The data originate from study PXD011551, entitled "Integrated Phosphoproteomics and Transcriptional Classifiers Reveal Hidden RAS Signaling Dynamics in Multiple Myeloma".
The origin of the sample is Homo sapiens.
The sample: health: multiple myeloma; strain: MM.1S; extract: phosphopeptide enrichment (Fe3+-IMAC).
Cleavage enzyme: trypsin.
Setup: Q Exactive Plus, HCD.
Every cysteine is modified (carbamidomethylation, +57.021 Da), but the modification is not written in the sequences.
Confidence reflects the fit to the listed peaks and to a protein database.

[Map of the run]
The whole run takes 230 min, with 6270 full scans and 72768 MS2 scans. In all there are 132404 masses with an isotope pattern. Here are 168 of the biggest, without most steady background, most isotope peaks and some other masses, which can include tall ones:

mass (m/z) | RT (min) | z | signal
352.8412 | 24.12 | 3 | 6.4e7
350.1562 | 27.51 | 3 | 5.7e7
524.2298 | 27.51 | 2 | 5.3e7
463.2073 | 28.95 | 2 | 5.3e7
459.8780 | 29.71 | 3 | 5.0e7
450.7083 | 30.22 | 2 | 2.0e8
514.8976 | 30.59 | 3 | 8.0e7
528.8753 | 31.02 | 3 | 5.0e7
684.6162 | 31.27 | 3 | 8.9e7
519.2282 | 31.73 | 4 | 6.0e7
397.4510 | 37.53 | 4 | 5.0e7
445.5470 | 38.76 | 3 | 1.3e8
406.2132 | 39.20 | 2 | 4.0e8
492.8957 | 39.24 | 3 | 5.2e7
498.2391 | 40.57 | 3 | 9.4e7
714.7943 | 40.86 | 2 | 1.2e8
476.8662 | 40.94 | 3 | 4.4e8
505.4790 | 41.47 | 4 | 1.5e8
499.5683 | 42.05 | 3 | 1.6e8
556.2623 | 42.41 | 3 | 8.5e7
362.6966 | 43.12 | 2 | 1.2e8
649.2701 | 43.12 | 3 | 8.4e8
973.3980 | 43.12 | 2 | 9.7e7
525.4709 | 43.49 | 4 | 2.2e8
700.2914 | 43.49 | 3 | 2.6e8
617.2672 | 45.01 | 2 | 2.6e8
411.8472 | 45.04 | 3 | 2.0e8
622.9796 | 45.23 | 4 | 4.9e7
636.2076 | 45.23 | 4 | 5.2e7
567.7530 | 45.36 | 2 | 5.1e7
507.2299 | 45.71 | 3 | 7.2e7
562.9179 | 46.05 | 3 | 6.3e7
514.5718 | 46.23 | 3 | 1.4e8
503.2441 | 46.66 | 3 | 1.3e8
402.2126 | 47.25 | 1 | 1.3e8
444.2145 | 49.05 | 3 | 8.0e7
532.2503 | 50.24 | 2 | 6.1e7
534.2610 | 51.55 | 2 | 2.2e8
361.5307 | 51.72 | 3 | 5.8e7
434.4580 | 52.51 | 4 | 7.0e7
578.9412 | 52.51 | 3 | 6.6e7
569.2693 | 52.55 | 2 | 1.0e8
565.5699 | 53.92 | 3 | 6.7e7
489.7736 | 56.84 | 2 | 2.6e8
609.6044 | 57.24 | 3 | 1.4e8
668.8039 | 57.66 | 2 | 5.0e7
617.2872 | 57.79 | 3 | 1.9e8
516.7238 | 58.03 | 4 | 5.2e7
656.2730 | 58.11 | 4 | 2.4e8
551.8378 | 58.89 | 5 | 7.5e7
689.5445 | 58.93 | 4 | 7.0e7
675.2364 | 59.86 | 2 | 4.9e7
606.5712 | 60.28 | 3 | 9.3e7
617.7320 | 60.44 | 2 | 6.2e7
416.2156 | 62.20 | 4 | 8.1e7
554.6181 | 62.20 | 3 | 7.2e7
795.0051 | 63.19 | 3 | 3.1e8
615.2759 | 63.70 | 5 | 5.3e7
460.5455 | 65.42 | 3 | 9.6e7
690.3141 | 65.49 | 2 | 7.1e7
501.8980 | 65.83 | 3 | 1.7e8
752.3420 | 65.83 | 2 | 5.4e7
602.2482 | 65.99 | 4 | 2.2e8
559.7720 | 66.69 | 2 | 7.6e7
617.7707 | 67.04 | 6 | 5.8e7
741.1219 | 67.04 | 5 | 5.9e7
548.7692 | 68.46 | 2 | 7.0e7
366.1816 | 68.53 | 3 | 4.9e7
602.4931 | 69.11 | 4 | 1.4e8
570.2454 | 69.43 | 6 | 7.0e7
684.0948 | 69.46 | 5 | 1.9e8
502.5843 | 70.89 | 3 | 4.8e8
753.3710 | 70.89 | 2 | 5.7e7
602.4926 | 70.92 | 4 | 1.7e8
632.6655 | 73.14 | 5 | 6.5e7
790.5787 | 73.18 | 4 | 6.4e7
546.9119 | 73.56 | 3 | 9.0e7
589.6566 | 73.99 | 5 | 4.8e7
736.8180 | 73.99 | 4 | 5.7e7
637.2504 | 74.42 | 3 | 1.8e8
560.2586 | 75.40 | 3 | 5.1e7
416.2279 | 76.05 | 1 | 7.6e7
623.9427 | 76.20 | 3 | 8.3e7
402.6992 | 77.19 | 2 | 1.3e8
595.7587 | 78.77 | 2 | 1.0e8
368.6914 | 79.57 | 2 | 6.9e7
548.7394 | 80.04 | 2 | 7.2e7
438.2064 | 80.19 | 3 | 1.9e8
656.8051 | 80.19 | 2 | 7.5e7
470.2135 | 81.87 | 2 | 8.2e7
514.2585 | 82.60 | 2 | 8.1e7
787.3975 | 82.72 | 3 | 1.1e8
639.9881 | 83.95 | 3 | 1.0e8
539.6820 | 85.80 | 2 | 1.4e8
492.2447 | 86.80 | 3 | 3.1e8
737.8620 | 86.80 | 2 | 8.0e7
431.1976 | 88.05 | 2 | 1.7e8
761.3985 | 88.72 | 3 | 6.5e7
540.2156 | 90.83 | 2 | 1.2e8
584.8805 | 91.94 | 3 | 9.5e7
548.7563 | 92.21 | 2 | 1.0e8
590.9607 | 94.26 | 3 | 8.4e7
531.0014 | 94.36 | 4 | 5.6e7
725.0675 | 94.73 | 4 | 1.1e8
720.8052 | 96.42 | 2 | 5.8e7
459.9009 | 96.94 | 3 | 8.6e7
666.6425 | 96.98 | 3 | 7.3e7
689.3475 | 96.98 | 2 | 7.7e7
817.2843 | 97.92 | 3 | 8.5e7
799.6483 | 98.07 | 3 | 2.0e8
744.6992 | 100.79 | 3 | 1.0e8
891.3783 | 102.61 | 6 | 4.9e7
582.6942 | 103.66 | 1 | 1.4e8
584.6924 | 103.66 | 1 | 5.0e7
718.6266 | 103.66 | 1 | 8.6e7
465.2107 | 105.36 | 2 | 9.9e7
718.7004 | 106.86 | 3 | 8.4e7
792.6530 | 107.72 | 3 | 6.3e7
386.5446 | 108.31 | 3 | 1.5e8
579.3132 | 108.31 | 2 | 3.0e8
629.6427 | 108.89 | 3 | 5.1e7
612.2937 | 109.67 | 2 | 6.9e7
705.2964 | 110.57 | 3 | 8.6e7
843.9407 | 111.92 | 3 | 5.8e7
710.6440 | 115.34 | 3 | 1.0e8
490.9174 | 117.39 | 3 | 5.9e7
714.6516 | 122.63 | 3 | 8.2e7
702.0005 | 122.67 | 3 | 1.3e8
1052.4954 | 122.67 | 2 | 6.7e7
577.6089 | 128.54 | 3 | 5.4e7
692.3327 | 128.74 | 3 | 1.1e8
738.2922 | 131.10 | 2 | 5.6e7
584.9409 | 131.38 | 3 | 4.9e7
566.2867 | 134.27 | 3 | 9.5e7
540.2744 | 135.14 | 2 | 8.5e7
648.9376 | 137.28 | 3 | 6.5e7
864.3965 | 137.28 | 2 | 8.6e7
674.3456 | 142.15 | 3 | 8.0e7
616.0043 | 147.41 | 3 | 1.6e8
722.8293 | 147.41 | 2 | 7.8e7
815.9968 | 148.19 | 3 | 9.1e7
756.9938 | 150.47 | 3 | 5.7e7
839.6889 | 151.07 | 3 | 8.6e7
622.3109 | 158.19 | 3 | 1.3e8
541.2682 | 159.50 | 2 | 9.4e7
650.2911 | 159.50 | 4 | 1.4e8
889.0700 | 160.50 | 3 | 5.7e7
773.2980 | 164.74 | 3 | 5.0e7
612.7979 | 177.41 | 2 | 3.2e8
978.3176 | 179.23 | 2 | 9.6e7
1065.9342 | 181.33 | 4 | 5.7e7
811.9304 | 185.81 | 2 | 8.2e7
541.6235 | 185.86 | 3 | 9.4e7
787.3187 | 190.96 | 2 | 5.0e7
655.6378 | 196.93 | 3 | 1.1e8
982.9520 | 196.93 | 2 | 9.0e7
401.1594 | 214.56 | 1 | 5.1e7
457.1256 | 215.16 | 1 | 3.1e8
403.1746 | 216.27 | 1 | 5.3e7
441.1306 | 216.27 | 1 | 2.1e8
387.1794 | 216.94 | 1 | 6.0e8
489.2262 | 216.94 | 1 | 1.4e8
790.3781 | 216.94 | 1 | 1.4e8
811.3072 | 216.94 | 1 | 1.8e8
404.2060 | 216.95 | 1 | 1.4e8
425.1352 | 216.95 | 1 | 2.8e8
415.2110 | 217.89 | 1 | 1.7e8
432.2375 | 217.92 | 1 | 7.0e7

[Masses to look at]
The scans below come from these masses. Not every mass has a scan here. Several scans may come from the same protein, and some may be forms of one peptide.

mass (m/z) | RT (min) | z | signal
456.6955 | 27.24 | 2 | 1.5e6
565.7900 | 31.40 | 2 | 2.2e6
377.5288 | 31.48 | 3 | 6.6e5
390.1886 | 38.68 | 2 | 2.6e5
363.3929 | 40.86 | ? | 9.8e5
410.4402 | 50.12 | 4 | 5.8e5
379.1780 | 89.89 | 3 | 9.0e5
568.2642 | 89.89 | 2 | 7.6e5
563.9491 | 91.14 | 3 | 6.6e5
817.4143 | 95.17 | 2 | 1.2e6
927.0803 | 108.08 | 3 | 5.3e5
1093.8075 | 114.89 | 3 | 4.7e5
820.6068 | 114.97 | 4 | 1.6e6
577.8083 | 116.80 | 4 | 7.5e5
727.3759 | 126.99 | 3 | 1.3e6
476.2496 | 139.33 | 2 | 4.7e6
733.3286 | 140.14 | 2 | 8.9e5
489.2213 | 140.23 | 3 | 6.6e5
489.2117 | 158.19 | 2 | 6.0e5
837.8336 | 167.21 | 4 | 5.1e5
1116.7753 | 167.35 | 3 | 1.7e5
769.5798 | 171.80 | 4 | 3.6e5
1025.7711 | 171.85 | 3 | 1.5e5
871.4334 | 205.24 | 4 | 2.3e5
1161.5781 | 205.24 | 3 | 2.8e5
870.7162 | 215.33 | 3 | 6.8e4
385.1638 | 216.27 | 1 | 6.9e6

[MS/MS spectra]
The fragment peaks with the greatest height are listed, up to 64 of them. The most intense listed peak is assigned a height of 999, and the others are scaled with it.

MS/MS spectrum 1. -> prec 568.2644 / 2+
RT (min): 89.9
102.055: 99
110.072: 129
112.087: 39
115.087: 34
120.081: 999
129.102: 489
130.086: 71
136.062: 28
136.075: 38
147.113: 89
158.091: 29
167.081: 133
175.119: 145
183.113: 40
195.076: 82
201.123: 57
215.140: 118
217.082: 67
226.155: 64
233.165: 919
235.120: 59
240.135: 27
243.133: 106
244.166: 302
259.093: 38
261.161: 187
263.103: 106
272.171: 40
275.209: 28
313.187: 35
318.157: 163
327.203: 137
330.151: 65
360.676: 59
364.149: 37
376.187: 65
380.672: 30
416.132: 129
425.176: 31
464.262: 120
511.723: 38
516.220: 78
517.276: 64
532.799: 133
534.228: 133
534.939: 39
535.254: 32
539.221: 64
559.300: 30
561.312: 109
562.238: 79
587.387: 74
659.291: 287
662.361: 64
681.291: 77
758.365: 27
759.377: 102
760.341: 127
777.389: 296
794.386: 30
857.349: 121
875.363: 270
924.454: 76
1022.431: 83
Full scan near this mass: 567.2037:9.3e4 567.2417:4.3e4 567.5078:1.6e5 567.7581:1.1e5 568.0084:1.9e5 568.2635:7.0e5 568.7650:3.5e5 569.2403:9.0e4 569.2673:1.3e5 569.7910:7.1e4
Assigned peaks:
- y1, 147.113
- y2, 244.166
- y3, 425.176
- y4, 562.238
- y5, 659.291
- y5²⁺, 330.151
- y6, 760.341
- y6²⁺, 380.672
- y7, 875.363
- y8, 1022.431
- y8²⁺, 511.723
- b2, 261.161
- b3, 376.187
- y1-H2O, 129.102
- y1-NH3, 130.086
- y2-H2O, 226.155
- y3-H3PO4, 327.203
- y4-H3PO4, 464.262
- y5-H3PO4, 561.312
- y6-H3PO4, 662.361
- y7-H3PO4, 777.389
- y7-H2O, 857.349
- y8-H3PO4, 924.454
- b7-H3PO4, 794.386
- a2, 233.165
- int. DT, 217.082
- int. PH, 235.120
- int. FD, 263.103
- int. FDT, 364.149
- int. PHT[Phospho], 416.132
- immonium H, 110.072
- immonium F, 120.081
First choice: LFDTPHT[Phospho]PK (99%)
From: Wee1-like protein kinase (WEE1, P30291)

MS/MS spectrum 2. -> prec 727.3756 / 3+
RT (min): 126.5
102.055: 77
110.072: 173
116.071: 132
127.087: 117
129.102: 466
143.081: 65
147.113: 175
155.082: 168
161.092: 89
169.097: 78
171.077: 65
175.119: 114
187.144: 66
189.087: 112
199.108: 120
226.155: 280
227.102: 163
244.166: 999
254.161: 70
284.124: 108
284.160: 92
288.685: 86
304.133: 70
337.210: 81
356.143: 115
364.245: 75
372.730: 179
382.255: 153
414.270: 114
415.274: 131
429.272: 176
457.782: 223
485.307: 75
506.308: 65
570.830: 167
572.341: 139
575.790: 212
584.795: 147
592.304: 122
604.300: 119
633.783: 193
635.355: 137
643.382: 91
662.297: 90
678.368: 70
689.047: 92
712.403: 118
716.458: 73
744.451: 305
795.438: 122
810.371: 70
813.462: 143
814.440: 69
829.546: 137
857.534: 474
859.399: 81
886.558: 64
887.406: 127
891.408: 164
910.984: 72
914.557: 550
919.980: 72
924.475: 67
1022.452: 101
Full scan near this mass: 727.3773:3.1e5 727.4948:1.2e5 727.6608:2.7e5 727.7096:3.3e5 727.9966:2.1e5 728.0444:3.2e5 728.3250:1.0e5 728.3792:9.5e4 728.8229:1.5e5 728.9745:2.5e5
Assigned peaks:
- y1, 147.113
- y2, 244.166
- y4, 414.270
- y5, 485.307
- y6, 572.341
- y7, 643.382
- y8, 810.371
- y12²⁺, 633.783
- y13²⁺, 662.297
- b2, 226.155
- b3, 382.255
- b5²⁺, 288.685
- b6²⁺, 337.210
- b7, 744.451
- b7²⁺, 372.730
- b8, 857.534
- b8²⁺, 429.272
- b9, 914.557
- b9²⁺, 457.782
- b10²⁺, 506.308
- b11²⁺, 570.830
- b12²⁺, 635.355
- y1-H2O, 129.102
- y8-H3PO4, 712.403
- y10-H2O, 1022.452
- y12-H3PO4²⁺, 584.795
- b3-H2O, 364.245
- a7, 716.458
- a8, 829.546
- a9, 886.558
- int. GP-CO, 127.087
- int. GP, 155.082
- int. PA, 169.097
- int. PE-CO, 199.108
- int. PE, 227.102
- int. PR, 254.161
- int. GPE, 284.124
- int. PEE, 356.143
- immonium E, 102.055
First choice: KPRPPPALGPEETS[Phospho]ASAGLPK (95%)
From: Protein SET (SET, Q01105)

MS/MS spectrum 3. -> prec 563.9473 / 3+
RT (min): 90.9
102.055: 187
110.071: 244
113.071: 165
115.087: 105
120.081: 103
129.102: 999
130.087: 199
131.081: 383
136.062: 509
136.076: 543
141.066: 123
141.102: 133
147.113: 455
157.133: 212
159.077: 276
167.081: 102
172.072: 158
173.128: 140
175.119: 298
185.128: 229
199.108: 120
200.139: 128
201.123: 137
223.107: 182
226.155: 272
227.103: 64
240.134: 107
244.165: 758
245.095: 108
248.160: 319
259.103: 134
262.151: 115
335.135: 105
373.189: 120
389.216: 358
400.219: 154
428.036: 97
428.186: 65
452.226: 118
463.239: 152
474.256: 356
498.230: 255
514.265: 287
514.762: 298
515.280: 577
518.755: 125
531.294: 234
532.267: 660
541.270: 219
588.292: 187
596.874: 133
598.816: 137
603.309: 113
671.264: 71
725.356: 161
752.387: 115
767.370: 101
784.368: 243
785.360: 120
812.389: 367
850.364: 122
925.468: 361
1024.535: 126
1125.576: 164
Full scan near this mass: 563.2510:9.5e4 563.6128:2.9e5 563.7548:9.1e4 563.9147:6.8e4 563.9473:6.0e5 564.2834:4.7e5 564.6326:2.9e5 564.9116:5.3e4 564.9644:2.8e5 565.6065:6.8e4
Assigned peaks:
- y1, 147.113
- y2, 248.160
- y4, 474.256
- y5, 588.292
- y6, 725.356
- y7, 812.389
- y8, 925.468
- y8²⁺, 463.239
- y9, 1024.535
- y10, 1125.576
- y11²⁺, 598.816
- b2, 159.077
- y1-H2O, 129.102
- y1-NH3, 130.087
- b2-H2O, 141.066
- a2, 131.081
- int. SGN, 259.103
- int. GNY, 335.135
- int. ISHN, 452.226
- immonium E, 102.055
- immonium H, 110.071
- immonium Y, 136.076
First choice: ASGNYATVISHNPETK as its M+1 isotope (90%)
From: Large ribosomal subunit protein uL2 (RPL8, P62917)

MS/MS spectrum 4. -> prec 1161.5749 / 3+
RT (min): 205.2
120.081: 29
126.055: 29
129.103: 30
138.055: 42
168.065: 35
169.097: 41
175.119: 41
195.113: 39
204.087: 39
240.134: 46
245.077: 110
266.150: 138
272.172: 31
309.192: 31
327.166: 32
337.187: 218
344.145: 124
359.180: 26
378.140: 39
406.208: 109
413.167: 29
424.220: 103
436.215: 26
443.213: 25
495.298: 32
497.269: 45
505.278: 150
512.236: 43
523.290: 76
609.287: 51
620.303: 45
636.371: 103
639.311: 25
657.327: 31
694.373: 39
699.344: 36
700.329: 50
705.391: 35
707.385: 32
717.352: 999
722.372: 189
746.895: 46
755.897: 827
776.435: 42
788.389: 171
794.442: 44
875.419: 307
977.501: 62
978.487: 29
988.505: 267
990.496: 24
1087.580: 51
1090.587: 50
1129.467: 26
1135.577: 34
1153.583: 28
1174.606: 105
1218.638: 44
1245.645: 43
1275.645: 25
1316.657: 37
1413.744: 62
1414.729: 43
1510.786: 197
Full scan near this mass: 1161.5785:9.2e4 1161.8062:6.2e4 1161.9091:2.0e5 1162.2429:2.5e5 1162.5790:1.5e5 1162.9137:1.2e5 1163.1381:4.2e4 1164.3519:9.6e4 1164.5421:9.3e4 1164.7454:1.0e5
Assigned peaks:
- y1, 175.119
- y4, 436.215
- y6, 620.303
- y7, 717.352
- y7²⁺, 359.180
- y8, 788.389
- y9, 875.419
- y10, 988.505
- y11, 1087.580
- y12, 1174.606
- y13, 1245.645
- y15, 1413.744
- y16, 1510.786
- y16²⁺, 755.897
- b2, 245.077
- b3, 344.145
- b4, 443.213
- y7-H2O, 699.344
- y7-NH3, 700.329
- y16-H2O²⁺, 746.895
- b5-H3PO4, 512.236
- b6-H3PO4, 609.287
- b7-H3PO4, 722.372
- b10-H3PO4, 977.501
- b11-H3PO4, 1090.587
- b12-H3PO4, 1218.638
- int. AP, 169.097
- int. PP, 195.113
- int. PAA, 240.134
- int. APP, 266.150
- int. PAAS, 327.166
- int. APPA, 337.187
- int. S[Phospho]PL, 378.140
- int. PPAAS, 424.220
- int. PSALQ, 497.269
- int. PPAASV, 523.290
First choice: DEVVS[Phospho]PLPSALQGPSGSLSAPPAASVISAPPSSSSR (90%) or DEVVSPLPS[Phospho]ALQGPSGSLSAPPAASVISAPPSSSSR (5%)
The fragments leave the site open.
From: 7SK snRNA methylphosphate capping enzyme (MEPCE, Q7L2J0)

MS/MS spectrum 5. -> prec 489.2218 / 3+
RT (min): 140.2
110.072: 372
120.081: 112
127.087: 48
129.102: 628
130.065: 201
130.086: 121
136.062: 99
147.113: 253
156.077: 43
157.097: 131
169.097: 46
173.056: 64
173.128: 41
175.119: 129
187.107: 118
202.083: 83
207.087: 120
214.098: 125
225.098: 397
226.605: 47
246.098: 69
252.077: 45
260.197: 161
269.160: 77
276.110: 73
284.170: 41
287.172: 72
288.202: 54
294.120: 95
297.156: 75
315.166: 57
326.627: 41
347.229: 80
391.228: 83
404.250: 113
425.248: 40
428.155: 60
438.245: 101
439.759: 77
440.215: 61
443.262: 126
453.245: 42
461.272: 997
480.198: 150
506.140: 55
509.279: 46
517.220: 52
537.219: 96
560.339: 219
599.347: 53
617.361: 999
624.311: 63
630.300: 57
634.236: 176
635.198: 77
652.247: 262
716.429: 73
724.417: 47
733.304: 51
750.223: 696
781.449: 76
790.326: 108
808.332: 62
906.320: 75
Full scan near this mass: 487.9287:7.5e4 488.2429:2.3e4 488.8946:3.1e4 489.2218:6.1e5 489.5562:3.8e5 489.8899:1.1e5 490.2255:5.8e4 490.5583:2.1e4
Assigned peaks:
- y1, 147.113
- y2, 260.197
- y3, 347.229
- y4, 404.250
- y5, 461.272
- y6, 560.339
- y7, 617.361
- y8, 716.429
- b2, 225.098
- b5, 635.198
- b6, 750.223
- b8, 906.320
- y1-H2O, 129.102
- y1-NH3, 130.086
- y5-H2O, 443.262
- y7-H2O, 599.347
- b2-H2O, 207.087
- b3-H3PO4, 294.120
- b4-H3PO4, 480.198
- b5-H3PO4, 537.219
- b6-H3PO4, 652.247
- b6-H3PO4²⁺, 326.627
- b8-H3PO4, 808.332
- int. VG, 157.097
- int. GD, 173.056
- int. GGS, 202.083
- int. GGSL, 315.166
- immonium H, 110.072
First choice: HSS[Phospho]WGDVGVGGSLK (90%) or HS[Phospho]SWGDVGVGGSLK (10%)
The fragments leave the site open.
From: Starch-binding domain-containing protein 1 (STBD1, O95210)

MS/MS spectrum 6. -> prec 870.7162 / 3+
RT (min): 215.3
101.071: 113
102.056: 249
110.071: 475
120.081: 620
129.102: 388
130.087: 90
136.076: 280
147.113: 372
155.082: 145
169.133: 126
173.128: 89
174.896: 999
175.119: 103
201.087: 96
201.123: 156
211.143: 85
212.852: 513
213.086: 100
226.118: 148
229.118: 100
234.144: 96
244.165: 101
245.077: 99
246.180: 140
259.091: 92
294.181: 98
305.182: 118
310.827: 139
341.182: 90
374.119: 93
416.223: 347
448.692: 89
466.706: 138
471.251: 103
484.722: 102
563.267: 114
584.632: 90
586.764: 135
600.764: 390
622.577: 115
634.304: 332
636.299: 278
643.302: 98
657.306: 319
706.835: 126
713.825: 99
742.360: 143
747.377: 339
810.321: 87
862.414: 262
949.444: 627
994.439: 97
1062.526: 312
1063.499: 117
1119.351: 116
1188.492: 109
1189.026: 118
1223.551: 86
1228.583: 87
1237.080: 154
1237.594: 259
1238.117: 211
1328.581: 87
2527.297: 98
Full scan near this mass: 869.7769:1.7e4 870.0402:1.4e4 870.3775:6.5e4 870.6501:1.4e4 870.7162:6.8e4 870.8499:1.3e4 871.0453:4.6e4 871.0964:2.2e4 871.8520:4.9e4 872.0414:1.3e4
Assigned peaks:
- y1, 147.113
- y2, 234.144
- y3, 305.182
- y5, 563.267
- y6, 634.304
- y7, 747.377
- y8, 862.414
- y9, 949.444
- y10, 1062.526
- b2, 201.123
- b10, 1119.351
- y1-H2O, 129.102
- y1-NH3, 130.087
- y9-NH3²⁺, 466.706
- a2, 173.128
- immonium E, 102.056
First choice: LSS[Phospho]SDS[Phospho]IGPDVTDILSDIAEEASK as its M+1 isotope (25%) or LSSS[Phospho]DS[Phospho]IGPDVTDILSDIAEEASK as its M+1 isotope (20%) or LSS[Phospho]S[Phospho]DSIGPDVTDILSDIAEEASK as its M+1 isotope (10%) or LSSSDS[Phospho]IGPDVT[Phospho]DILSDIAEEASK as its M+1 isotope (10%) or none of these (35%)
The fragments leave the site open.
From: Mediator of RNA polymerase II transcription subunit 1 (MED1, Q15648), if the peptide is right

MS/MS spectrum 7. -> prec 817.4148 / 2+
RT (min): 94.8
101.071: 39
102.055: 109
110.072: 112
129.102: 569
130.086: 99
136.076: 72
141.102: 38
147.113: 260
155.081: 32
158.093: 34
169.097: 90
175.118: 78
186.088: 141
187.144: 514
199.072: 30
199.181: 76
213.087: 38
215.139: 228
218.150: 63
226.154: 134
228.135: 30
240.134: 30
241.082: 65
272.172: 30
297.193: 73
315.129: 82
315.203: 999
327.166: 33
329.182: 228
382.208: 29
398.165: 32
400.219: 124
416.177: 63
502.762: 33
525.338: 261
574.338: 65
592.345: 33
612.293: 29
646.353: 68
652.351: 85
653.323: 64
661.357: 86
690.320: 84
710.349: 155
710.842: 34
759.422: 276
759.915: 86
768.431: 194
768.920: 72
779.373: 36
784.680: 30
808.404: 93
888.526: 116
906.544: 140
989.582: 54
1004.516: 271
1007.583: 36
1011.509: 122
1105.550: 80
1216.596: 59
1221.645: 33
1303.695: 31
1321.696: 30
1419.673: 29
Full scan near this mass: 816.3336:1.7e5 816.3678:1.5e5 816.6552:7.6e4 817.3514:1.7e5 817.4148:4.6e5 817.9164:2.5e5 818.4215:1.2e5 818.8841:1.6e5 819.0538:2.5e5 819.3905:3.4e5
Assigned peaks:
- y1, 147.113
- y2, 218.150
- y3, 315.203
- y5, 525.338
- y7, 779.373
- y9, 1004.516
- y9²⁺, 502.762
- y12²⁺, 653.323
- y13²⁺, 710.349
- b2, 215.139
- b3, 329.182
- b4, 400.219
- y1-H2O, 129.102
- y1-NH3, 130.086
- y3-H2O, 297.193
- y9-H3PO4, 906.544
- y10-H3PO4, 1007.583
- y11-H2O, 1216.596
- y13-H3PO4²⁺, 661.357
- b4-H2O, 382.208
- b6-H2O, 612.293
- b10-H3PO4, 1011.509
- b12-H3PO4, 1221.645
- a2, 187.144
- p-H3PO4²⁺, 768.431
- p-H2O²⁺, 808.404
- int. PA-CO, 141.102
- int. NA-CO, 158.093
- int. PA, 169.097
- int. NA, 186.088
- int. PK, 226.154
- int. LN, 228.135
- int. NAE, 315.129
- int. NAET, 416.177
- int. PKSS[Phospho]PL, 690.320
- immonium E, 102.055
First choice: TLNAETPKSS[Phospho]PLPAK (80%) or TLNAETPKS[Phospho]SPLPAK (15%)
The fragments leave the site open.
From: 7SK snRNA methylphosphate capping enzyme (MEPCE, Q7L2J0)

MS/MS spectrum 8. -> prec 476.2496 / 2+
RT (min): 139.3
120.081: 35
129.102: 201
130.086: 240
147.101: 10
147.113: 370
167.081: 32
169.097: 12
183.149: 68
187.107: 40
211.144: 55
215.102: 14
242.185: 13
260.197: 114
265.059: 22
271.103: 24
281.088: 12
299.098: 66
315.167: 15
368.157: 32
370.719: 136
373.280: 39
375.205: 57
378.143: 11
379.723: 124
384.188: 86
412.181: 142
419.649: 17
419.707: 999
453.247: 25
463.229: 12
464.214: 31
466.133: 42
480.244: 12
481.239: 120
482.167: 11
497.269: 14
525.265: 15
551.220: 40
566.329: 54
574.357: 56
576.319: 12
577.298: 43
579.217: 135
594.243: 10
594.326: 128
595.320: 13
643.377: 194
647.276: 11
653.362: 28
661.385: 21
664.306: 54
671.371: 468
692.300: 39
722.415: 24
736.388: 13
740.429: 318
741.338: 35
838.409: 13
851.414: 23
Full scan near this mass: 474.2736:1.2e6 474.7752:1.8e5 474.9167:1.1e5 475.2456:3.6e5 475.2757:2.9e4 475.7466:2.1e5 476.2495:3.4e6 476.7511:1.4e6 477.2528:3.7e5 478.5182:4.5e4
Assigned peaks:
- y1, 147.113
- y2, 260.197
- y3, 373.280
- y5, 574.357
- y7, 838.409
- y7²⁺, 419.707
- b2, 211.144
- b3, 378.143
- b5, 579.217
- b6, 692.300
- y1-H2O, 129.102
- y1-NH3, 130.086
- y2-H2O, 242.185
- y6-H3PO4, 643.377
- y7-H3PO4, 740.429
- y7-H3PO4²⁺, 370.719
- b5-H3PO4, 481.239
- b6-H3PO4, 594.326
- a2, 183.149
- a5, 551.220
- a6, 664.306
- int. PS[Phospho], 265.059
- int. SNL, 315.167
- int. PS[Phospho]SN, 466.133
- int. S[Phospho]SNL, 482.167
First choice: LPS[Phospho]SNLLK (98%)
From: Starch-binding domain-containing protein 1 (STBD1, O95210)

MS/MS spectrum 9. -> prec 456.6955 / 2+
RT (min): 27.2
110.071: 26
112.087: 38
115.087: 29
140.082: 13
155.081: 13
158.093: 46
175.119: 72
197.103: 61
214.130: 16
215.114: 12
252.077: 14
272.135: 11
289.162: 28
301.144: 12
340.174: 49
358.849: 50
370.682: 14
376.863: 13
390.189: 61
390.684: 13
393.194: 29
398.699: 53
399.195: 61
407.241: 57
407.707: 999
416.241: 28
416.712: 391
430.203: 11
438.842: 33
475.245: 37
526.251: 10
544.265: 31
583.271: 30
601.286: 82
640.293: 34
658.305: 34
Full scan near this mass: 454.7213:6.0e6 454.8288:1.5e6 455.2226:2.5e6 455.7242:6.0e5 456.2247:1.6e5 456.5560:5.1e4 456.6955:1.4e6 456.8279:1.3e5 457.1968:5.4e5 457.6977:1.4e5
Assigned peaks:
- y1, 175.119
- y3, 289.162
- y4, 475.245
- b2, 214.130
- y1-NH3, 158.093
- y2-NH3, 215.114
- y3-NH3, 272.135
- y5-H3PO4, 544.265
- y6-H3PO4, 601.286
- y6-H3PO4²⁺, 301.144
- b2-NH3, 197.103
- b4-H3PO4, 340.174
- b5-H3PO4, 526.251
- b6-H3PO4, 583.271
- b7-H3PO4, 640.293
- p-H3PO4²⁺, 407.707
- immonium R-NH3, 112.087
First choice: GRGS[Phospho]WGGR (99%)
From: 7SK snRNA methylphosphate capping enzyme (MEPCE, Q7L2J0)

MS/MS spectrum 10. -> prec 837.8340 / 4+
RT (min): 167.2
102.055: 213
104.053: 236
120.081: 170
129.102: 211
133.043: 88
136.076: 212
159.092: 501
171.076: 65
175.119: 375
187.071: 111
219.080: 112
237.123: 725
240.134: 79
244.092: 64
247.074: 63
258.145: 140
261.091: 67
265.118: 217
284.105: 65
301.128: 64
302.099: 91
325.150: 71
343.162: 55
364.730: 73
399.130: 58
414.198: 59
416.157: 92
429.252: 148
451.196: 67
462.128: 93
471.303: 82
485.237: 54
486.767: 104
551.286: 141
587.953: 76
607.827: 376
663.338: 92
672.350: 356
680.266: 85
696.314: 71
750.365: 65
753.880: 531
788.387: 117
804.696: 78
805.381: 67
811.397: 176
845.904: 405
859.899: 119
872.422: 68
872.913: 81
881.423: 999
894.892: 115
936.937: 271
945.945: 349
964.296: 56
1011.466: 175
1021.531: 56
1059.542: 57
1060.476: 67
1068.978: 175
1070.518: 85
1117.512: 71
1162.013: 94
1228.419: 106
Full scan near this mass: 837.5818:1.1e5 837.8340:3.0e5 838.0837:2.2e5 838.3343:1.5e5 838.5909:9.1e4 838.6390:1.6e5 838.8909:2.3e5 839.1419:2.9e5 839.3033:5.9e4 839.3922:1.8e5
Assigned peaks:
- y1, 175.119
- y4, 471.303
- y6²⁺, 364.730
- y7²⁺, 429.252
- y8²⁺, 486.767
- y9²⁺, 551.286
- y10²⁺, 607.827
- y11²⁺, 672.350
- y12²⁺, 753.880
- y13²⁺, 811.397
- y14²⁺, 894.892
- b2, 265.118
- b3, 451.196
- b5, 680.266
- b10, 1228.419
- y11-H2O²⁺, 663.338
- y14-H3PO4²⁺, 845.904
- y15-H3PO4²⁺, 881.423
- y16-H3PO4²⁺, 945.945
- y17-H3PO4²⁺, 1011.466
- y18-H3PO4²⁺, 1068.978
- y20-H3PO4²⁺, 1162.013
- a2, 237.123
- int. GE, 187.071
- int. DM-CO, 219.080
- int. DM, 247.074
- int. ME, 261.091
- int. WN, 301.128
- int. GED, 302.099
- int. WND, 416.157
- int. CGED, 462.128
- immonium E, 102.055
- immonium M, 104.053
- immonium C(cam), 133.043
- immonium Y, 136.076
- immonium W, 159.092
First choice: TYWNDSCGEDMEAS[Phospho]DYELEDETRPAKR as its M+1 isotope (98%)
From: Wee1-like protein kinase (WEE1, P30291)

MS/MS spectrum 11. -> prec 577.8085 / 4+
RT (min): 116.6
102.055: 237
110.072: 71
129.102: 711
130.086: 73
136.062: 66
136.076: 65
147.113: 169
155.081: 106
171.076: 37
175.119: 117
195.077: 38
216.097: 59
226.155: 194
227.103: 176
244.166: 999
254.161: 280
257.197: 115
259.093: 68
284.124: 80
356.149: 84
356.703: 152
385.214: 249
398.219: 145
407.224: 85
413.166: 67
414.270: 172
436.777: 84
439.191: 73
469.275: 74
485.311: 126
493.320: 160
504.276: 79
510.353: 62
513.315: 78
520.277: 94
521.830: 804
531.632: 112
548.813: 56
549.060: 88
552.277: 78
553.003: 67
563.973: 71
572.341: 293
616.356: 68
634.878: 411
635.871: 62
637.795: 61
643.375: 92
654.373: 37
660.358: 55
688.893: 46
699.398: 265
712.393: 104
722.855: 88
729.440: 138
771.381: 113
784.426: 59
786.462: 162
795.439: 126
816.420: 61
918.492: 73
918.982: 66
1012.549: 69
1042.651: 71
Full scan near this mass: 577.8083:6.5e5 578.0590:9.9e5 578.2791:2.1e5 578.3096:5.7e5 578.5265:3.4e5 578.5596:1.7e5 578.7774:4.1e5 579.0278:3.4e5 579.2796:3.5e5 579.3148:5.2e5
Against scan 2, this peptide measures about 128.10 Da heavier. Shared peaks include that scan's y1, y2, y4, y5, y6 and y7. Moved by the same mass, divided by the ion's charge: that scan's b3 to 510.353 (b4 here), b7²⁺ to 436.777 (b8²⁺ here), b8²⁺ to 493.320 (b9²⁺ here), b9 to 1042.651 (b10 here), b9²⁺ to 521.830 (b10²⁺ here).
Assigned peaks:
- y1, 147.113
- y2, 244.166
- y4, 414.270
- y5, 485.311
- y6, 572.341
- y7, 643.375
- b2, 257.197
- b2²⁺, 129.102
- b4, 510.353
- b8²⁺, 436.777
- b9²⁺, 493.320
- b10, 1042.651
- b10²⁺, 521.830
- b12²⁺, 634.878
- b13²⁺, 699.398
- y1-NH3, 130.086
- y2-H2O, 226.155
- y8-H3PO4, 712.393
- y8-H3PO4²⁺, 356.703
- y9-H3PO4²⁺, 407.224
- b10-NH3²⁺, 513.315
- b15-H3PO4²⁺, 784.426
- int. GP, 155.081
- int. SAG, 216.097
- int. PE, 227.103
- int. PR, 254.161
- int. EE, 259.093
- int. GPE, 284.124
- int. GPEE, 413.166
- int. PRPPPA, 616.356
- immonium E, 102.055
First choice: KKPRPPPALGPEETS[Phospho]ASAGLPK (95%) or KKPRPPPALGPEET[Phospho]SASAGLPK (5%)
The fragments leave the site open.
From: Protein SET (SET, Q01105)

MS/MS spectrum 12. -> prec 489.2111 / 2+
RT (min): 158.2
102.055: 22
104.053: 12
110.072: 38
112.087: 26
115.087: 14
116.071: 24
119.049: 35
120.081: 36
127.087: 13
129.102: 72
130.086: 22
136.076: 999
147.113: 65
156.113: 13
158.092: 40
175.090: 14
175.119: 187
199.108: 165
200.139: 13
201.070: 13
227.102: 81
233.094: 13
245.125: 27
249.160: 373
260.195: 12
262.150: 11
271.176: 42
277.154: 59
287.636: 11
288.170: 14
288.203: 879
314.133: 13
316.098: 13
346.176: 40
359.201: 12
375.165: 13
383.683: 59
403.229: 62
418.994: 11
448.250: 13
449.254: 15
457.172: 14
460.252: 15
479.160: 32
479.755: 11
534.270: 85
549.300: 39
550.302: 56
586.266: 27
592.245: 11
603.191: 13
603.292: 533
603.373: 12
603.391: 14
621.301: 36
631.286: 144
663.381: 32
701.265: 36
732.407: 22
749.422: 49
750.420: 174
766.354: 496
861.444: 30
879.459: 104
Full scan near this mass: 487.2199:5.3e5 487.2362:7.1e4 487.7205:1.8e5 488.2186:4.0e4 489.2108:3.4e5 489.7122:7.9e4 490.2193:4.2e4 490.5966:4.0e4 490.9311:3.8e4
Assigned peaks:
- y1, 175.119
- y2, 288.203
- y3, 403.229
- y4, 534.270
- y5, 701.265
- b2, 277.154
- y1-NH3, 158.092
- y2-NH3, 271.176
- y5-H3PO4, 603.292
- y6-H3PO4, 766.354
- y6-H3PO4²⁺, 383.683
- b3-H3PO4, 346.176
- b5-H3PO4, 592.245
- a2, 249.160
- immonium M, 104.053
- immonium R-NH3, 112.087
- immonium Y, 136.076
First choice: LYS[Phospho]MDLR (99%)
From: Chromobox protein homolog 7 (CBX7, O95931)

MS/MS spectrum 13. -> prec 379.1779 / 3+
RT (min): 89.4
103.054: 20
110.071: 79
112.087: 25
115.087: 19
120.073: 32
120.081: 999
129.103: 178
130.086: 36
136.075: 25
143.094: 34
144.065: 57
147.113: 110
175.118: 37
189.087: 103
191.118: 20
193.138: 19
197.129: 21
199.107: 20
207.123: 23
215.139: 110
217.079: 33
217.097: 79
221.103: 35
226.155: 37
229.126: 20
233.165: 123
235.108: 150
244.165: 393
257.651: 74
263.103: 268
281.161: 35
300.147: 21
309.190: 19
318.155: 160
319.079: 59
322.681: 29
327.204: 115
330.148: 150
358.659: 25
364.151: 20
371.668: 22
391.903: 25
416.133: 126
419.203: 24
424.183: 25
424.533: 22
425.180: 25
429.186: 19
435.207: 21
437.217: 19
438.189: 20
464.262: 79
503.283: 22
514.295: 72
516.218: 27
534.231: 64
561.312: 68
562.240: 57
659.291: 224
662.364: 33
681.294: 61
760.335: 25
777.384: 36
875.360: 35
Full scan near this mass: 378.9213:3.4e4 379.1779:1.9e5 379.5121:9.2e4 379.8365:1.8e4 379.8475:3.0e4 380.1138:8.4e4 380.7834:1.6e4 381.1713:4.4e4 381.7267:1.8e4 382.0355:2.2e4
Same neutral mass as scan 1, at another charge. Shared peaks include scan 1's y1, y2, y3, y4, y5, y5²⁺, y6 and y7.
Assigned peaks:
- y1, 147.113
- y2, 244.165
- y3, 425.180
- y4, 562.240
- y5, 659.291
- y5²⁺, 330.148
- y6, 760.335
- y7, 875.360
- y7²⁺, 438.189
- y1-H2O, 129.103
- y1-NH3, 130.086
- y2-H2O, 226.155
- y3-H3PO4, 327.204
- y4-H3PO4, 464.262
- y5-H3PO4, 561.312
- y5-H3PO4²⁺, 281.161
- y6-H3PO4, 662.364
- y6-H2O²⁺, 371.668
- y7-H3PO4, 777.384
- y7-H2O²⁺, 429.186
- a2, 233.165
- int. TP, 199.107
- int. FD-CO, 235.108
- int. FD, 263.103
- int. HT[Phospho], 319.079
- int. FDT, 364.151
- int. PHT[Phospho], 416.133
- immonium H, 110.071
- immonium F, 120.081
First choice: LFDTPHT[Phospho]PK (99%)
From: Wee1-like protein kinase (WEE1, P30291)

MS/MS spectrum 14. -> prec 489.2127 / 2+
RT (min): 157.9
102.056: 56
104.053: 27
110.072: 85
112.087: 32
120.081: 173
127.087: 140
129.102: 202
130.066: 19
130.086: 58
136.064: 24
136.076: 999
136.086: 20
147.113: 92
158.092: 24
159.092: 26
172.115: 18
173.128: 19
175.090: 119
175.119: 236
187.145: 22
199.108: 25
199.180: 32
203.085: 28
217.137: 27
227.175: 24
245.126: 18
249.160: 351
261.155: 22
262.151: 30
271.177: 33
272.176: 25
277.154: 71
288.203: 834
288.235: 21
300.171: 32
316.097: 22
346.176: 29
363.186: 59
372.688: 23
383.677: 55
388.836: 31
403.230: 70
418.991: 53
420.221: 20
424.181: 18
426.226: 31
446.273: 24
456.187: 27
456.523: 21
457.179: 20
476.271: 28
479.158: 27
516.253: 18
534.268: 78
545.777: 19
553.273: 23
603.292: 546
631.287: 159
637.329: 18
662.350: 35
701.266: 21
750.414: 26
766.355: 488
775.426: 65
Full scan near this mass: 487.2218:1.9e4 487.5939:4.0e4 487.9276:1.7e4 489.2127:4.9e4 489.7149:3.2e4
The same precursor as scan 12 and at about the same time. Recurring here: that scan's b2, y1, y2, y3, y4 and y5.
Assigned peaks:
- y1, 175.119
- y2, 288.203
- y3, 403.230
- y4, 534.268
- y5, 701.266
- b2, 277.154
- y1-NH3, 158.092
- y2-NH3, 271.177
- y4-H2O, 516.253
- y5-H3PO4, 603.292
- y6-H3PO4, 766.355
- y6-H3PO4²⁺, 383.677
- b3-H3PO4, 346.176
- a2, 249.160
- immonium M, 104.053
- immonium R-NH3, 112.087
- immonium Y, 136.076
First choice: LYS[Phospho]MDLR (99%)
From: Chromobox protein homolog 7 (CBX7, O95931)

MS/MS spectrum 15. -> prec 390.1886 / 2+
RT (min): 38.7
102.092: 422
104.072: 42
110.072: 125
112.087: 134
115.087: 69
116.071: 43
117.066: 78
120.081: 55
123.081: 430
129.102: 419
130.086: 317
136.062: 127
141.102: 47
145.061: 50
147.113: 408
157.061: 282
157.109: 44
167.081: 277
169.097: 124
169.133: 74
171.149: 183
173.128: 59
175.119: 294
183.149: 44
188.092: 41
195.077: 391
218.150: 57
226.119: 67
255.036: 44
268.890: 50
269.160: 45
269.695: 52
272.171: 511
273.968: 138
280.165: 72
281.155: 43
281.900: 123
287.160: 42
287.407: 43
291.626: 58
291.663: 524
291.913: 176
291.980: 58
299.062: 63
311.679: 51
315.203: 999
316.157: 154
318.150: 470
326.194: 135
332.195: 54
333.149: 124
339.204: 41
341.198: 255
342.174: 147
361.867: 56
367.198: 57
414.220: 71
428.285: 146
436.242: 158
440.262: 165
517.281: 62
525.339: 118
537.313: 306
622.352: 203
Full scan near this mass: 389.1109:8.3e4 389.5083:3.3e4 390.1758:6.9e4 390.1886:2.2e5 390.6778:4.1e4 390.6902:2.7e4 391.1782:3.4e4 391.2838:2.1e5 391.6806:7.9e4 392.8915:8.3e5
Assigned peaks:
- y1, 147.113
- y2, 218.150
- y3, 315.203
- y4, 428.285
- y5, 525.339
- b2, 255.036
- y1-H2O, 129.102
- y1-NH3, 130.086
- b2-H3PO4, 157.061
- b4-H3PO4, 367.198
- p-H3PO4²⁺, 341.198
First choice: SS[Phospho]PLPAK (75%) or S[Phospho]SPLPAK (25%)
The fragments leave the site open.
From: 7SK snRNA methylphosphate capping enzyme (MEPCE, Q7L2J0)

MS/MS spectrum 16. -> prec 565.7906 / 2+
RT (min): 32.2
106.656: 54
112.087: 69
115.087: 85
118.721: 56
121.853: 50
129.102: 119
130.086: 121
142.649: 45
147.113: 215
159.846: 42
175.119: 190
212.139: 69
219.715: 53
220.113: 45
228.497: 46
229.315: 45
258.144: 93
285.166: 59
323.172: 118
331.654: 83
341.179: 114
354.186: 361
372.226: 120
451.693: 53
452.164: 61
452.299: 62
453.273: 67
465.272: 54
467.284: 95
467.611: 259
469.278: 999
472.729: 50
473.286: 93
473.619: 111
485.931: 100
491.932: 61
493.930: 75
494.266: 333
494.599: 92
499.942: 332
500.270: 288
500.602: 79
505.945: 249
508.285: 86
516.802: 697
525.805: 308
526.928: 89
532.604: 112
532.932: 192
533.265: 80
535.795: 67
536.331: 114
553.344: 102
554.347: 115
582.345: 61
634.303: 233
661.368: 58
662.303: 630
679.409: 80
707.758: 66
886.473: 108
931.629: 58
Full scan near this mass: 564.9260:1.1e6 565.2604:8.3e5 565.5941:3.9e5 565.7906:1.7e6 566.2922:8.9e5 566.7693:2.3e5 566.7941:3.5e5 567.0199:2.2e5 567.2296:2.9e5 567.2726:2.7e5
Assigned peaks:
- y1, 147.113
- y3, 372.226
- y4, 469.278
- y6, 679.409
- b2, 285.166
- b3, 452.164
- b5, 662.303
- b5²⁺, 331.654
- y1-H2O, 129.102
- y1-NH3, 130.086
- y2-NH3, 258.144
- b3-H3PO4, 354.186
- b6-H3PO4, 661.368
- a5, 634.303
- p-H3PO4²⁺, 516.802
- int. PPQ, 323.172
- immonium R-NH3, 112.087
First choice: RQS[Phospho]PLPPQK (99%)
From: Protein SET (SET, Q01105)

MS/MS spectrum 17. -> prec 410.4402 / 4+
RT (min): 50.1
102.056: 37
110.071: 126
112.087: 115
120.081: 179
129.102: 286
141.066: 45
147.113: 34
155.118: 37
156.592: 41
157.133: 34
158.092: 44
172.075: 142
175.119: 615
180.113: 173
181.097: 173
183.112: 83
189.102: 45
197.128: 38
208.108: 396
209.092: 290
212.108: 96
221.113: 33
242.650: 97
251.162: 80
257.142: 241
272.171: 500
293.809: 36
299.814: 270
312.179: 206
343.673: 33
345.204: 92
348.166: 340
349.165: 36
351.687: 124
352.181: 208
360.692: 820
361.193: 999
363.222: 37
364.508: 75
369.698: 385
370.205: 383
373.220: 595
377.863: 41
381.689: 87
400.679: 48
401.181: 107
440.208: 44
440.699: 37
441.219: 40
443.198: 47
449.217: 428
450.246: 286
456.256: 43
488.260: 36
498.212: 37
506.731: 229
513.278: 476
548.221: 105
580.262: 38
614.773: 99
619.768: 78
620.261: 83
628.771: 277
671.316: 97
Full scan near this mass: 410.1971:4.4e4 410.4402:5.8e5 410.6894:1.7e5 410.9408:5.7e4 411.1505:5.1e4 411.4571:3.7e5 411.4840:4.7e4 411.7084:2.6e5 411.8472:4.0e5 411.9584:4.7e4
Assigned peaks:
- y1, 175.119
- y2, 312.179
- y2²⁺, 156.592
- y3, 441.219
- y3²⁺, 221.113
- y7²⁺, 449.217
- y7³⁺, 299.814
- y9²⁺, 580.262
- b8²⁺, 506.731
- b11³⁺, 443.198
- y1-NH3, 158.092
- y3-H2O²⁺, 212.108
- y7-H2O²⁺, 440.208
- y7-NH3²⁺, 440.699
- y10-H3PO4²⁺, 614.773
- y11-H3PO4²⁺, 671.316
- b2-NH3, 183.112
- b8-NH3²⁺, 498.212
- immonium E, 102.056
- immonium H, 110.071
- immonium R-NH3, 112.087
- immonium F, 120.081
First choice: KALS[Phospho]FDNRGEEHR (99%)
From: Protein kinase C epsilon type (PRKCE, Q02156)

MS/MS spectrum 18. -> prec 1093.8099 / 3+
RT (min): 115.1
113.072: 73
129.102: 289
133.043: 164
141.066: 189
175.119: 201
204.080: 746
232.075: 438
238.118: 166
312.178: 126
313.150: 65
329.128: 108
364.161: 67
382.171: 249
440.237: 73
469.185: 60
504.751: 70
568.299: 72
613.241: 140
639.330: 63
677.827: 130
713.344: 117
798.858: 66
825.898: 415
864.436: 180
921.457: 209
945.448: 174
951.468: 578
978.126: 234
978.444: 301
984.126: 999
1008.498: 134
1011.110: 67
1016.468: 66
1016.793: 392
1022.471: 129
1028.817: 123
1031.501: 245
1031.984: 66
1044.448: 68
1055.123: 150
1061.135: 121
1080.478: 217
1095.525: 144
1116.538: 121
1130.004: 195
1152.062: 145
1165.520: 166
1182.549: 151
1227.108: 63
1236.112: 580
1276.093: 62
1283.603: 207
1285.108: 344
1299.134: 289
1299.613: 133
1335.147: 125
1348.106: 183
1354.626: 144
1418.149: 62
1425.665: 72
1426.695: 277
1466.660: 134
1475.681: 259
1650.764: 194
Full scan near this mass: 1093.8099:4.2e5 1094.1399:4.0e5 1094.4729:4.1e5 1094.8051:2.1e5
Assigned peaks:
- y1, 175.119
- y2, 312.178
- y3, 440.237
- y4, 568.299
- y5, 639.330
- y7, 864.436
- y8, 921.457
- y9, 1008.498
- y9²⁺, 504.751
- y10, 1095.525
- y11, 1182.549
- y12, 1283.603
- y13, 1354.626
- y13²⁺, 677.827
- y14, 1425.665
- y14²⁺, 713.344
- y17, 1650.764
- y17²⁺, 825.898
- y21²⁺, 1080.478
- y22²⁺, 1130.004
- y23²⁺, 1165.520
- y26²⁺, 1285.108
- b2, 232.075
- b3, 329.128
- y21-H3PO4²⁺, 1031.501
- y23-H3PO4²⁺, 1116.538
- y24-H3PO4²⁺, 1152.062
- y26-H3PO4²⁺, 1236.112
- y26-H2O²⁺, 1276.093
- y28-H3PO4²⁺, 1348.106
- y31-H3PO4²⁺, 1475.681
- b5-H2O, 469.185
- b7-H3PO4, 613.241
- b12-H3PO4, 1022.471
- a1, 133.043
- a2, 204.080
- p-H3PO4³⁺, 1061.135
- int. PSAG, 313.150
First choice: CAPSAGS[Phospho]PAAAVGRES[Phospho]PGAAATSSSGPQAQQHR (90%) or CAPS[Phospho]AGSPAAAVGRES[Phospho]PGAAATSSSGPQAQQHR (5%)
The fragments leave the site open.
From: 7SK snRNA methylphosphate capping enzyme (MEPCE, Q7L2J0)

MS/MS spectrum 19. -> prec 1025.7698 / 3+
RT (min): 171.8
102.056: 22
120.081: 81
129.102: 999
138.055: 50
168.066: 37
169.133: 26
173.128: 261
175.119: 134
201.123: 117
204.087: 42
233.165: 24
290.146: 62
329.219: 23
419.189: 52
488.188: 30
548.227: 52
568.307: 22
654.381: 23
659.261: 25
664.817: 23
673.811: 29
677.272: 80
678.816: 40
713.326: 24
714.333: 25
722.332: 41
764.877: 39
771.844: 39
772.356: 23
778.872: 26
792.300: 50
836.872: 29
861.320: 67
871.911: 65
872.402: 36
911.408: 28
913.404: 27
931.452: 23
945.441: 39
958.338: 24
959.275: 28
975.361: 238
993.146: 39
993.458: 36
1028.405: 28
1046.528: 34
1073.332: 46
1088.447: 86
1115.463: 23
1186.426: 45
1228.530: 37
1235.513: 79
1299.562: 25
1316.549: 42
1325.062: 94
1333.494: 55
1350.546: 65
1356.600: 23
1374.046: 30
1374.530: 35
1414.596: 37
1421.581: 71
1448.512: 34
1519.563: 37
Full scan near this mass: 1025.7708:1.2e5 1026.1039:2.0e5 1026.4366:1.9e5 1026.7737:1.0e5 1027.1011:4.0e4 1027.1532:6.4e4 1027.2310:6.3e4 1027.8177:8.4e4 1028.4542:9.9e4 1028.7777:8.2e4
Assigned peaks:
- y1, 175.119
- y2, 290.146
- y3, 419.189
- y4, 548.227
- y5, 677.272
- y6, 792.300
- y8, 1073.332
- y9, 1186.426
- y10, 1333.494
- y11, 1448.512
- y12, 1519.563
- y16²⁺, 975.361
- y23²⁺, 1374.046
- b2, 201.123
- b3, 329.219
- b6, 654.381
- b12²⁺, 678.816
- b13²⁺, 722.332
- b14²⁺, 778.872
- b16²⁺, 871.911
- b17²⁺, 945.441
- y5-H2O, 659.261
- y7-H3PO4, 861.320
- y8-H3PO4²⁺, 488.188
- y9-H3PO4, 1088.447
- y10-H3PO4, 1235.513
- y11-H3PO4, 1350.546
- y12-H3PO4, 1421.581
- y23-H3PO4²⁺, 1325.062
- b13-H2O²⁺, 713.326
- a2, 173.128
- int. PVENK, 568.307
- immonium E, 102.056
- immonium F, 120.081
First choice: TVKPVENKDDDDSIADFLNS[Phospho]DEEEDR (99%)
From: Zinc finger HIT domain-containing protein 3 (ZNHIT3, Q15649)

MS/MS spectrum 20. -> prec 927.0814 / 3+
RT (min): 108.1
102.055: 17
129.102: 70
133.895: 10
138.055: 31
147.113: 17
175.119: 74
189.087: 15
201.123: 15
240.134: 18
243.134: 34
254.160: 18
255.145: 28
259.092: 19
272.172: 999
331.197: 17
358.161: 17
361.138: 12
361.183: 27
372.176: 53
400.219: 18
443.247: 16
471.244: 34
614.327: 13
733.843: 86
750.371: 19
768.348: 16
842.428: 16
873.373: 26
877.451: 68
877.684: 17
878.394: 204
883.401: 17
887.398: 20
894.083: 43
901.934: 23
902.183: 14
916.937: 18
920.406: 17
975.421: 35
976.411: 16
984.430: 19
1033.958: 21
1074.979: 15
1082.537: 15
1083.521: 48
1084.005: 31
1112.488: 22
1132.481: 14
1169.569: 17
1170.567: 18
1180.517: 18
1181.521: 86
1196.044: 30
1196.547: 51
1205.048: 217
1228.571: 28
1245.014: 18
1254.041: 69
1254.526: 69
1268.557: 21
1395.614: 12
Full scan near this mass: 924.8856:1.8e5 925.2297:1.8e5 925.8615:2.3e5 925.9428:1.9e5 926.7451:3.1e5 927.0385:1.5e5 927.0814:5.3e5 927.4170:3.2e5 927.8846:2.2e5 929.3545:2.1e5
Assigned peaks:
- y1, 175.119
- y2, 272.172
- y6, 614.327
- y8, 842.428
- y14²⁺, 750.371
- b4, 361.138
- b9, 975.421
- b10, 1112.488
- b20²⁺, 1132.481
- b23²⁺, 1254.041
- y2-H2O, 254.160
- y2-NH3, 255.145
- y10-NH3, 1082.537
- y11-NH3, 1169.569
- b11-H3PO4, 1181.521
- b18-H3PO4²⁺, 984.430
- b19-H3PO4²⁺, 1033.958
- b20-H3PO4²⁺, 1083.521
- b23-H3PO4²⁺, 1205.048
- b23-H2O²⁺, 1245.014
- a2, 189.087
- p-H3PO4³⁺, 894.083
- immonium E, 102.055
- y11-NH3 iso1, 1170.567
First choice: SESGTDLREHS[Phospho]PSESEKEVVGADPR as its M+1 isotope (75%) or SESGTDLREHSPSES[Phospho]EKEVVGADPR as its M+1 isotope (5%) or none of these (20%)
The fragments leave the site open.
From: Transcriptional repressor NF-X1 (NFX1, Q12986), if the peptide is right

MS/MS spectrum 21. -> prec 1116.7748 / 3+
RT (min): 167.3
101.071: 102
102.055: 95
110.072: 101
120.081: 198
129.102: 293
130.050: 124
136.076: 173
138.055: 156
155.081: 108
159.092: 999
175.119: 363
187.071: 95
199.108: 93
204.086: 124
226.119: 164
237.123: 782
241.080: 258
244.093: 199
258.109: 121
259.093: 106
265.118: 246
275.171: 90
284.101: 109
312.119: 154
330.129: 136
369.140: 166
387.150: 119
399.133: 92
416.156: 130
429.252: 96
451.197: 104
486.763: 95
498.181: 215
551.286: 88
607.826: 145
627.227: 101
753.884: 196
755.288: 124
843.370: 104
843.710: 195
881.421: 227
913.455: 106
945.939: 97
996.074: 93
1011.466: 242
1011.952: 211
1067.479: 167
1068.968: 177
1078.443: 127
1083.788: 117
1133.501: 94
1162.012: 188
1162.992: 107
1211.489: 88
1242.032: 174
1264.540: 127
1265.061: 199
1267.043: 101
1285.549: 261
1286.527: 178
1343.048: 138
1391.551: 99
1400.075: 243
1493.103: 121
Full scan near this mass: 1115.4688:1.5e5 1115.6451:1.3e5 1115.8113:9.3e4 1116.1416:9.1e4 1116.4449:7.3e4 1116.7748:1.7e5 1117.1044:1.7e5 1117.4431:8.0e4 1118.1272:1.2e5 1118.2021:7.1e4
Assigned peaks:
- y1, 175.119
- y7²⁺, 429.252
- y8²⁺, 486.763
- y9²⁺, 551.286
- y10²⁺, 607.826
- y12²⁺, 753.884
- b2, 265.118
- b3, 451.197
- y15-H3PO4²⁺, 881.421
- y16-H3PO4²⁺, 945.939
- y17-H3PO4²⁺, 1011.466
- y18-H3PO4²⁺, 1068.968
- y19-H3PO4²⁺, 1133.501
- y20-H3PO4²⁺, 1162.012
- y21-H3PO4²⁺, 1242.032
- y22-H3PO4²⁺, 1285.549
- y23-H3PO4²⁺, 1343.048
- y24-H3PO4²⁺, 1400.075
- y25-H3PO4²⁺, 1493.103
- a2, 237.123
- p-H3PO4³⁺, 1083.788
- int. GE, 187.071
- int. WND, 416.156
- immonium E, 102.055
- immonium Y, 136.076
- immonium W, 159.092
First choice: TYWNDSCGEDMEAS[Phospho]DYELEDETRPAKR as its M+1 isotope (95%)
From: Wee1-like protein kinase (WEE1, P30291)

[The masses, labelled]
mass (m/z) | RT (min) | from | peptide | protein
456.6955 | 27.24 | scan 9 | GRGS[Phospho]WGGR | MEPCE
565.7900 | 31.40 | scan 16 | RQS[Phospho]PLPPQK | SET
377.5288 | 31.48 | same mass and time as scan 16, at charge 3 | RQS[Phospho]PLPPQK | SET
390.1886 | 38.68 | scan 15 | SS[Phospho]PLPAK (site uncertain) | MEPCE
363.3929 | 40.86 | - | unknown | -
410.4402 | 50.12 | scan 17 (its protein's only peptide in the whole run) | KALS[Phospho]FDNRGEEHR | PRKCE (rests on one peptide)
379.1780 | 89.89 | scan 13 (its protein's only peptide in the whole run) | LFDTPHT[Phospho]PK | WEE1 (rests on one peptide)
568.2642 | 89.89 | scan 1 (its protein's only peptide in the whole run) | LFDTPHT[Phospho]PK | WEE1 (rests on one peptide)
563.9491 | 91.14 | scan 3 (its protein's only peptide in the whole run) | ASGNYATVISHNPETK as its M+1 isotope | RPL8 (rests on one peptide)
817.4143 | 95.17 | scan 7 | TLNAETPKSS[Phospho]PLPAK (site uncertain) | MEPCE
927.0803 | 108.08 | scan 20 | SESGTDLREHS[Phospho]PSESEKEVVGADPR as its M+1 isotope (uncertain) | NFX1, if the peptide is right
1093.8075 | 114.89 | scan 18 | CAPSAGS[Phospho]PAAAVGRES[Phospho]PGAAATSSSGPQAQQHR (site uncertain) | MEPCE
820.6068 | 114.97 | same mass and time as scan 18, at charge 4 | CAPSAGS[Phospho]PAAAVGRES[Phospho]PGAAATSSSGPQAQQHR (site uncertain) | MEPCE
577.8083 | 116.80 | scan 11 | KKPRPPPALGPEETS[Phospho]ASAGLPK (site uncertain) | SET
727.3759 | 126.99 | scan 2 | KPRPPPALGPEETS[Phospho]ASAGLPK | SET
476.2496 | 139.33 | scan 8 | LPS[Phospho]SNLLK | STBD1
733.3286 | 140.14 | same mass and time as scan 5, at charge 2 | HSS[Phospho]WGDVGVGGSLK (site uncertain) | STBD1
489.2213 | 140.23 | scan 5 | HSS[Phospho]WGDVGVGGSLK (site uncertain) | STBD1
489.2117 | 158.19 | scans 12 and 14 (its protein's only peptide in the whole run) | LYS[Phospho]MDLR | CBX7 (rests on one peptide)
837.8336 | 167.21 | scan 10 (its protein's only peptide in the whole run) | TYWNDSCGEDMEAS[Phospho]DYELEDETRPAKR as its M+1 isotope | WEE1 (rests on one peptide)
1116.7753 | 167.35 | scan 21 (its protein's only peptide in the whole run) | TYWNDSCGEDMEAS[Phospho]DYELEDETRPAKR as its M+1 isotope | WEE1 (rests on one peptide)
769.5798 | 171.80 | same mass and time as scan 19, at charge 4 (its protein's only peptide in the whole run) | TVKPVENKDDDDSIADFLNS[Phospho]DEEEDR | ZNHIT3 (rests on one peptide)
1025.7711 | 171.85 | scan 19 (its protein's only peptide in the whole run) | TVKPVENKDDDDSIADFLNS[Phospho]DEEEDR | ZNHIT3 (rests on one peptide)
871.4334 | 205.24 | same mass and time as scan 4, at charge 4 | DEVVS[Phospho]PLPSALQGPSGSLSAPPAASVISAPPSSSSR (site uncertain) | MEPCE
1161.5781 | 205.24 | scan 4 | DEVVS[Phospho]PLPSALQGPSGSLSAPPAASVISAPPSSSSR (site uncertain) | MEPCE
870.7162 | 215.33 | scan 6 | LSS[Phospho]SDS[Phospho]IGPDVTDILSDIAEEASK as its M+1 isotope (only a guess) | MED1, if the peptide is right
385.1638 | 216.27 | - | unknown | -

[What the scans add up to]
- Scans 1, 10, 13 and 21: 2 peptides of Wee1-like protein kinase (WEE1, P30291). These scans cover residues 184-192 and 257-283 of its 646 residues.
- Scans 2, 11 and 16: 3 peptides of Protein SET (SET, Q01105). These scans cover residues 5-35 of its 290 residues.
- Scans 4, 7, 9, 15 and 18: 5 peptides of 7SK snRNA methylphosphate capping enzyme (MEPCE, Q7L2J0). These scans cover residues 54-86, 208-222, 326-361 and 387-394 of its 689 residues.
- Scans 5 and 8: 2 peptides of Starch-binding domain-containing protein 1 (STBD1, O95210). These scans cover residues 173-180 and 209-222 of its 358 residues.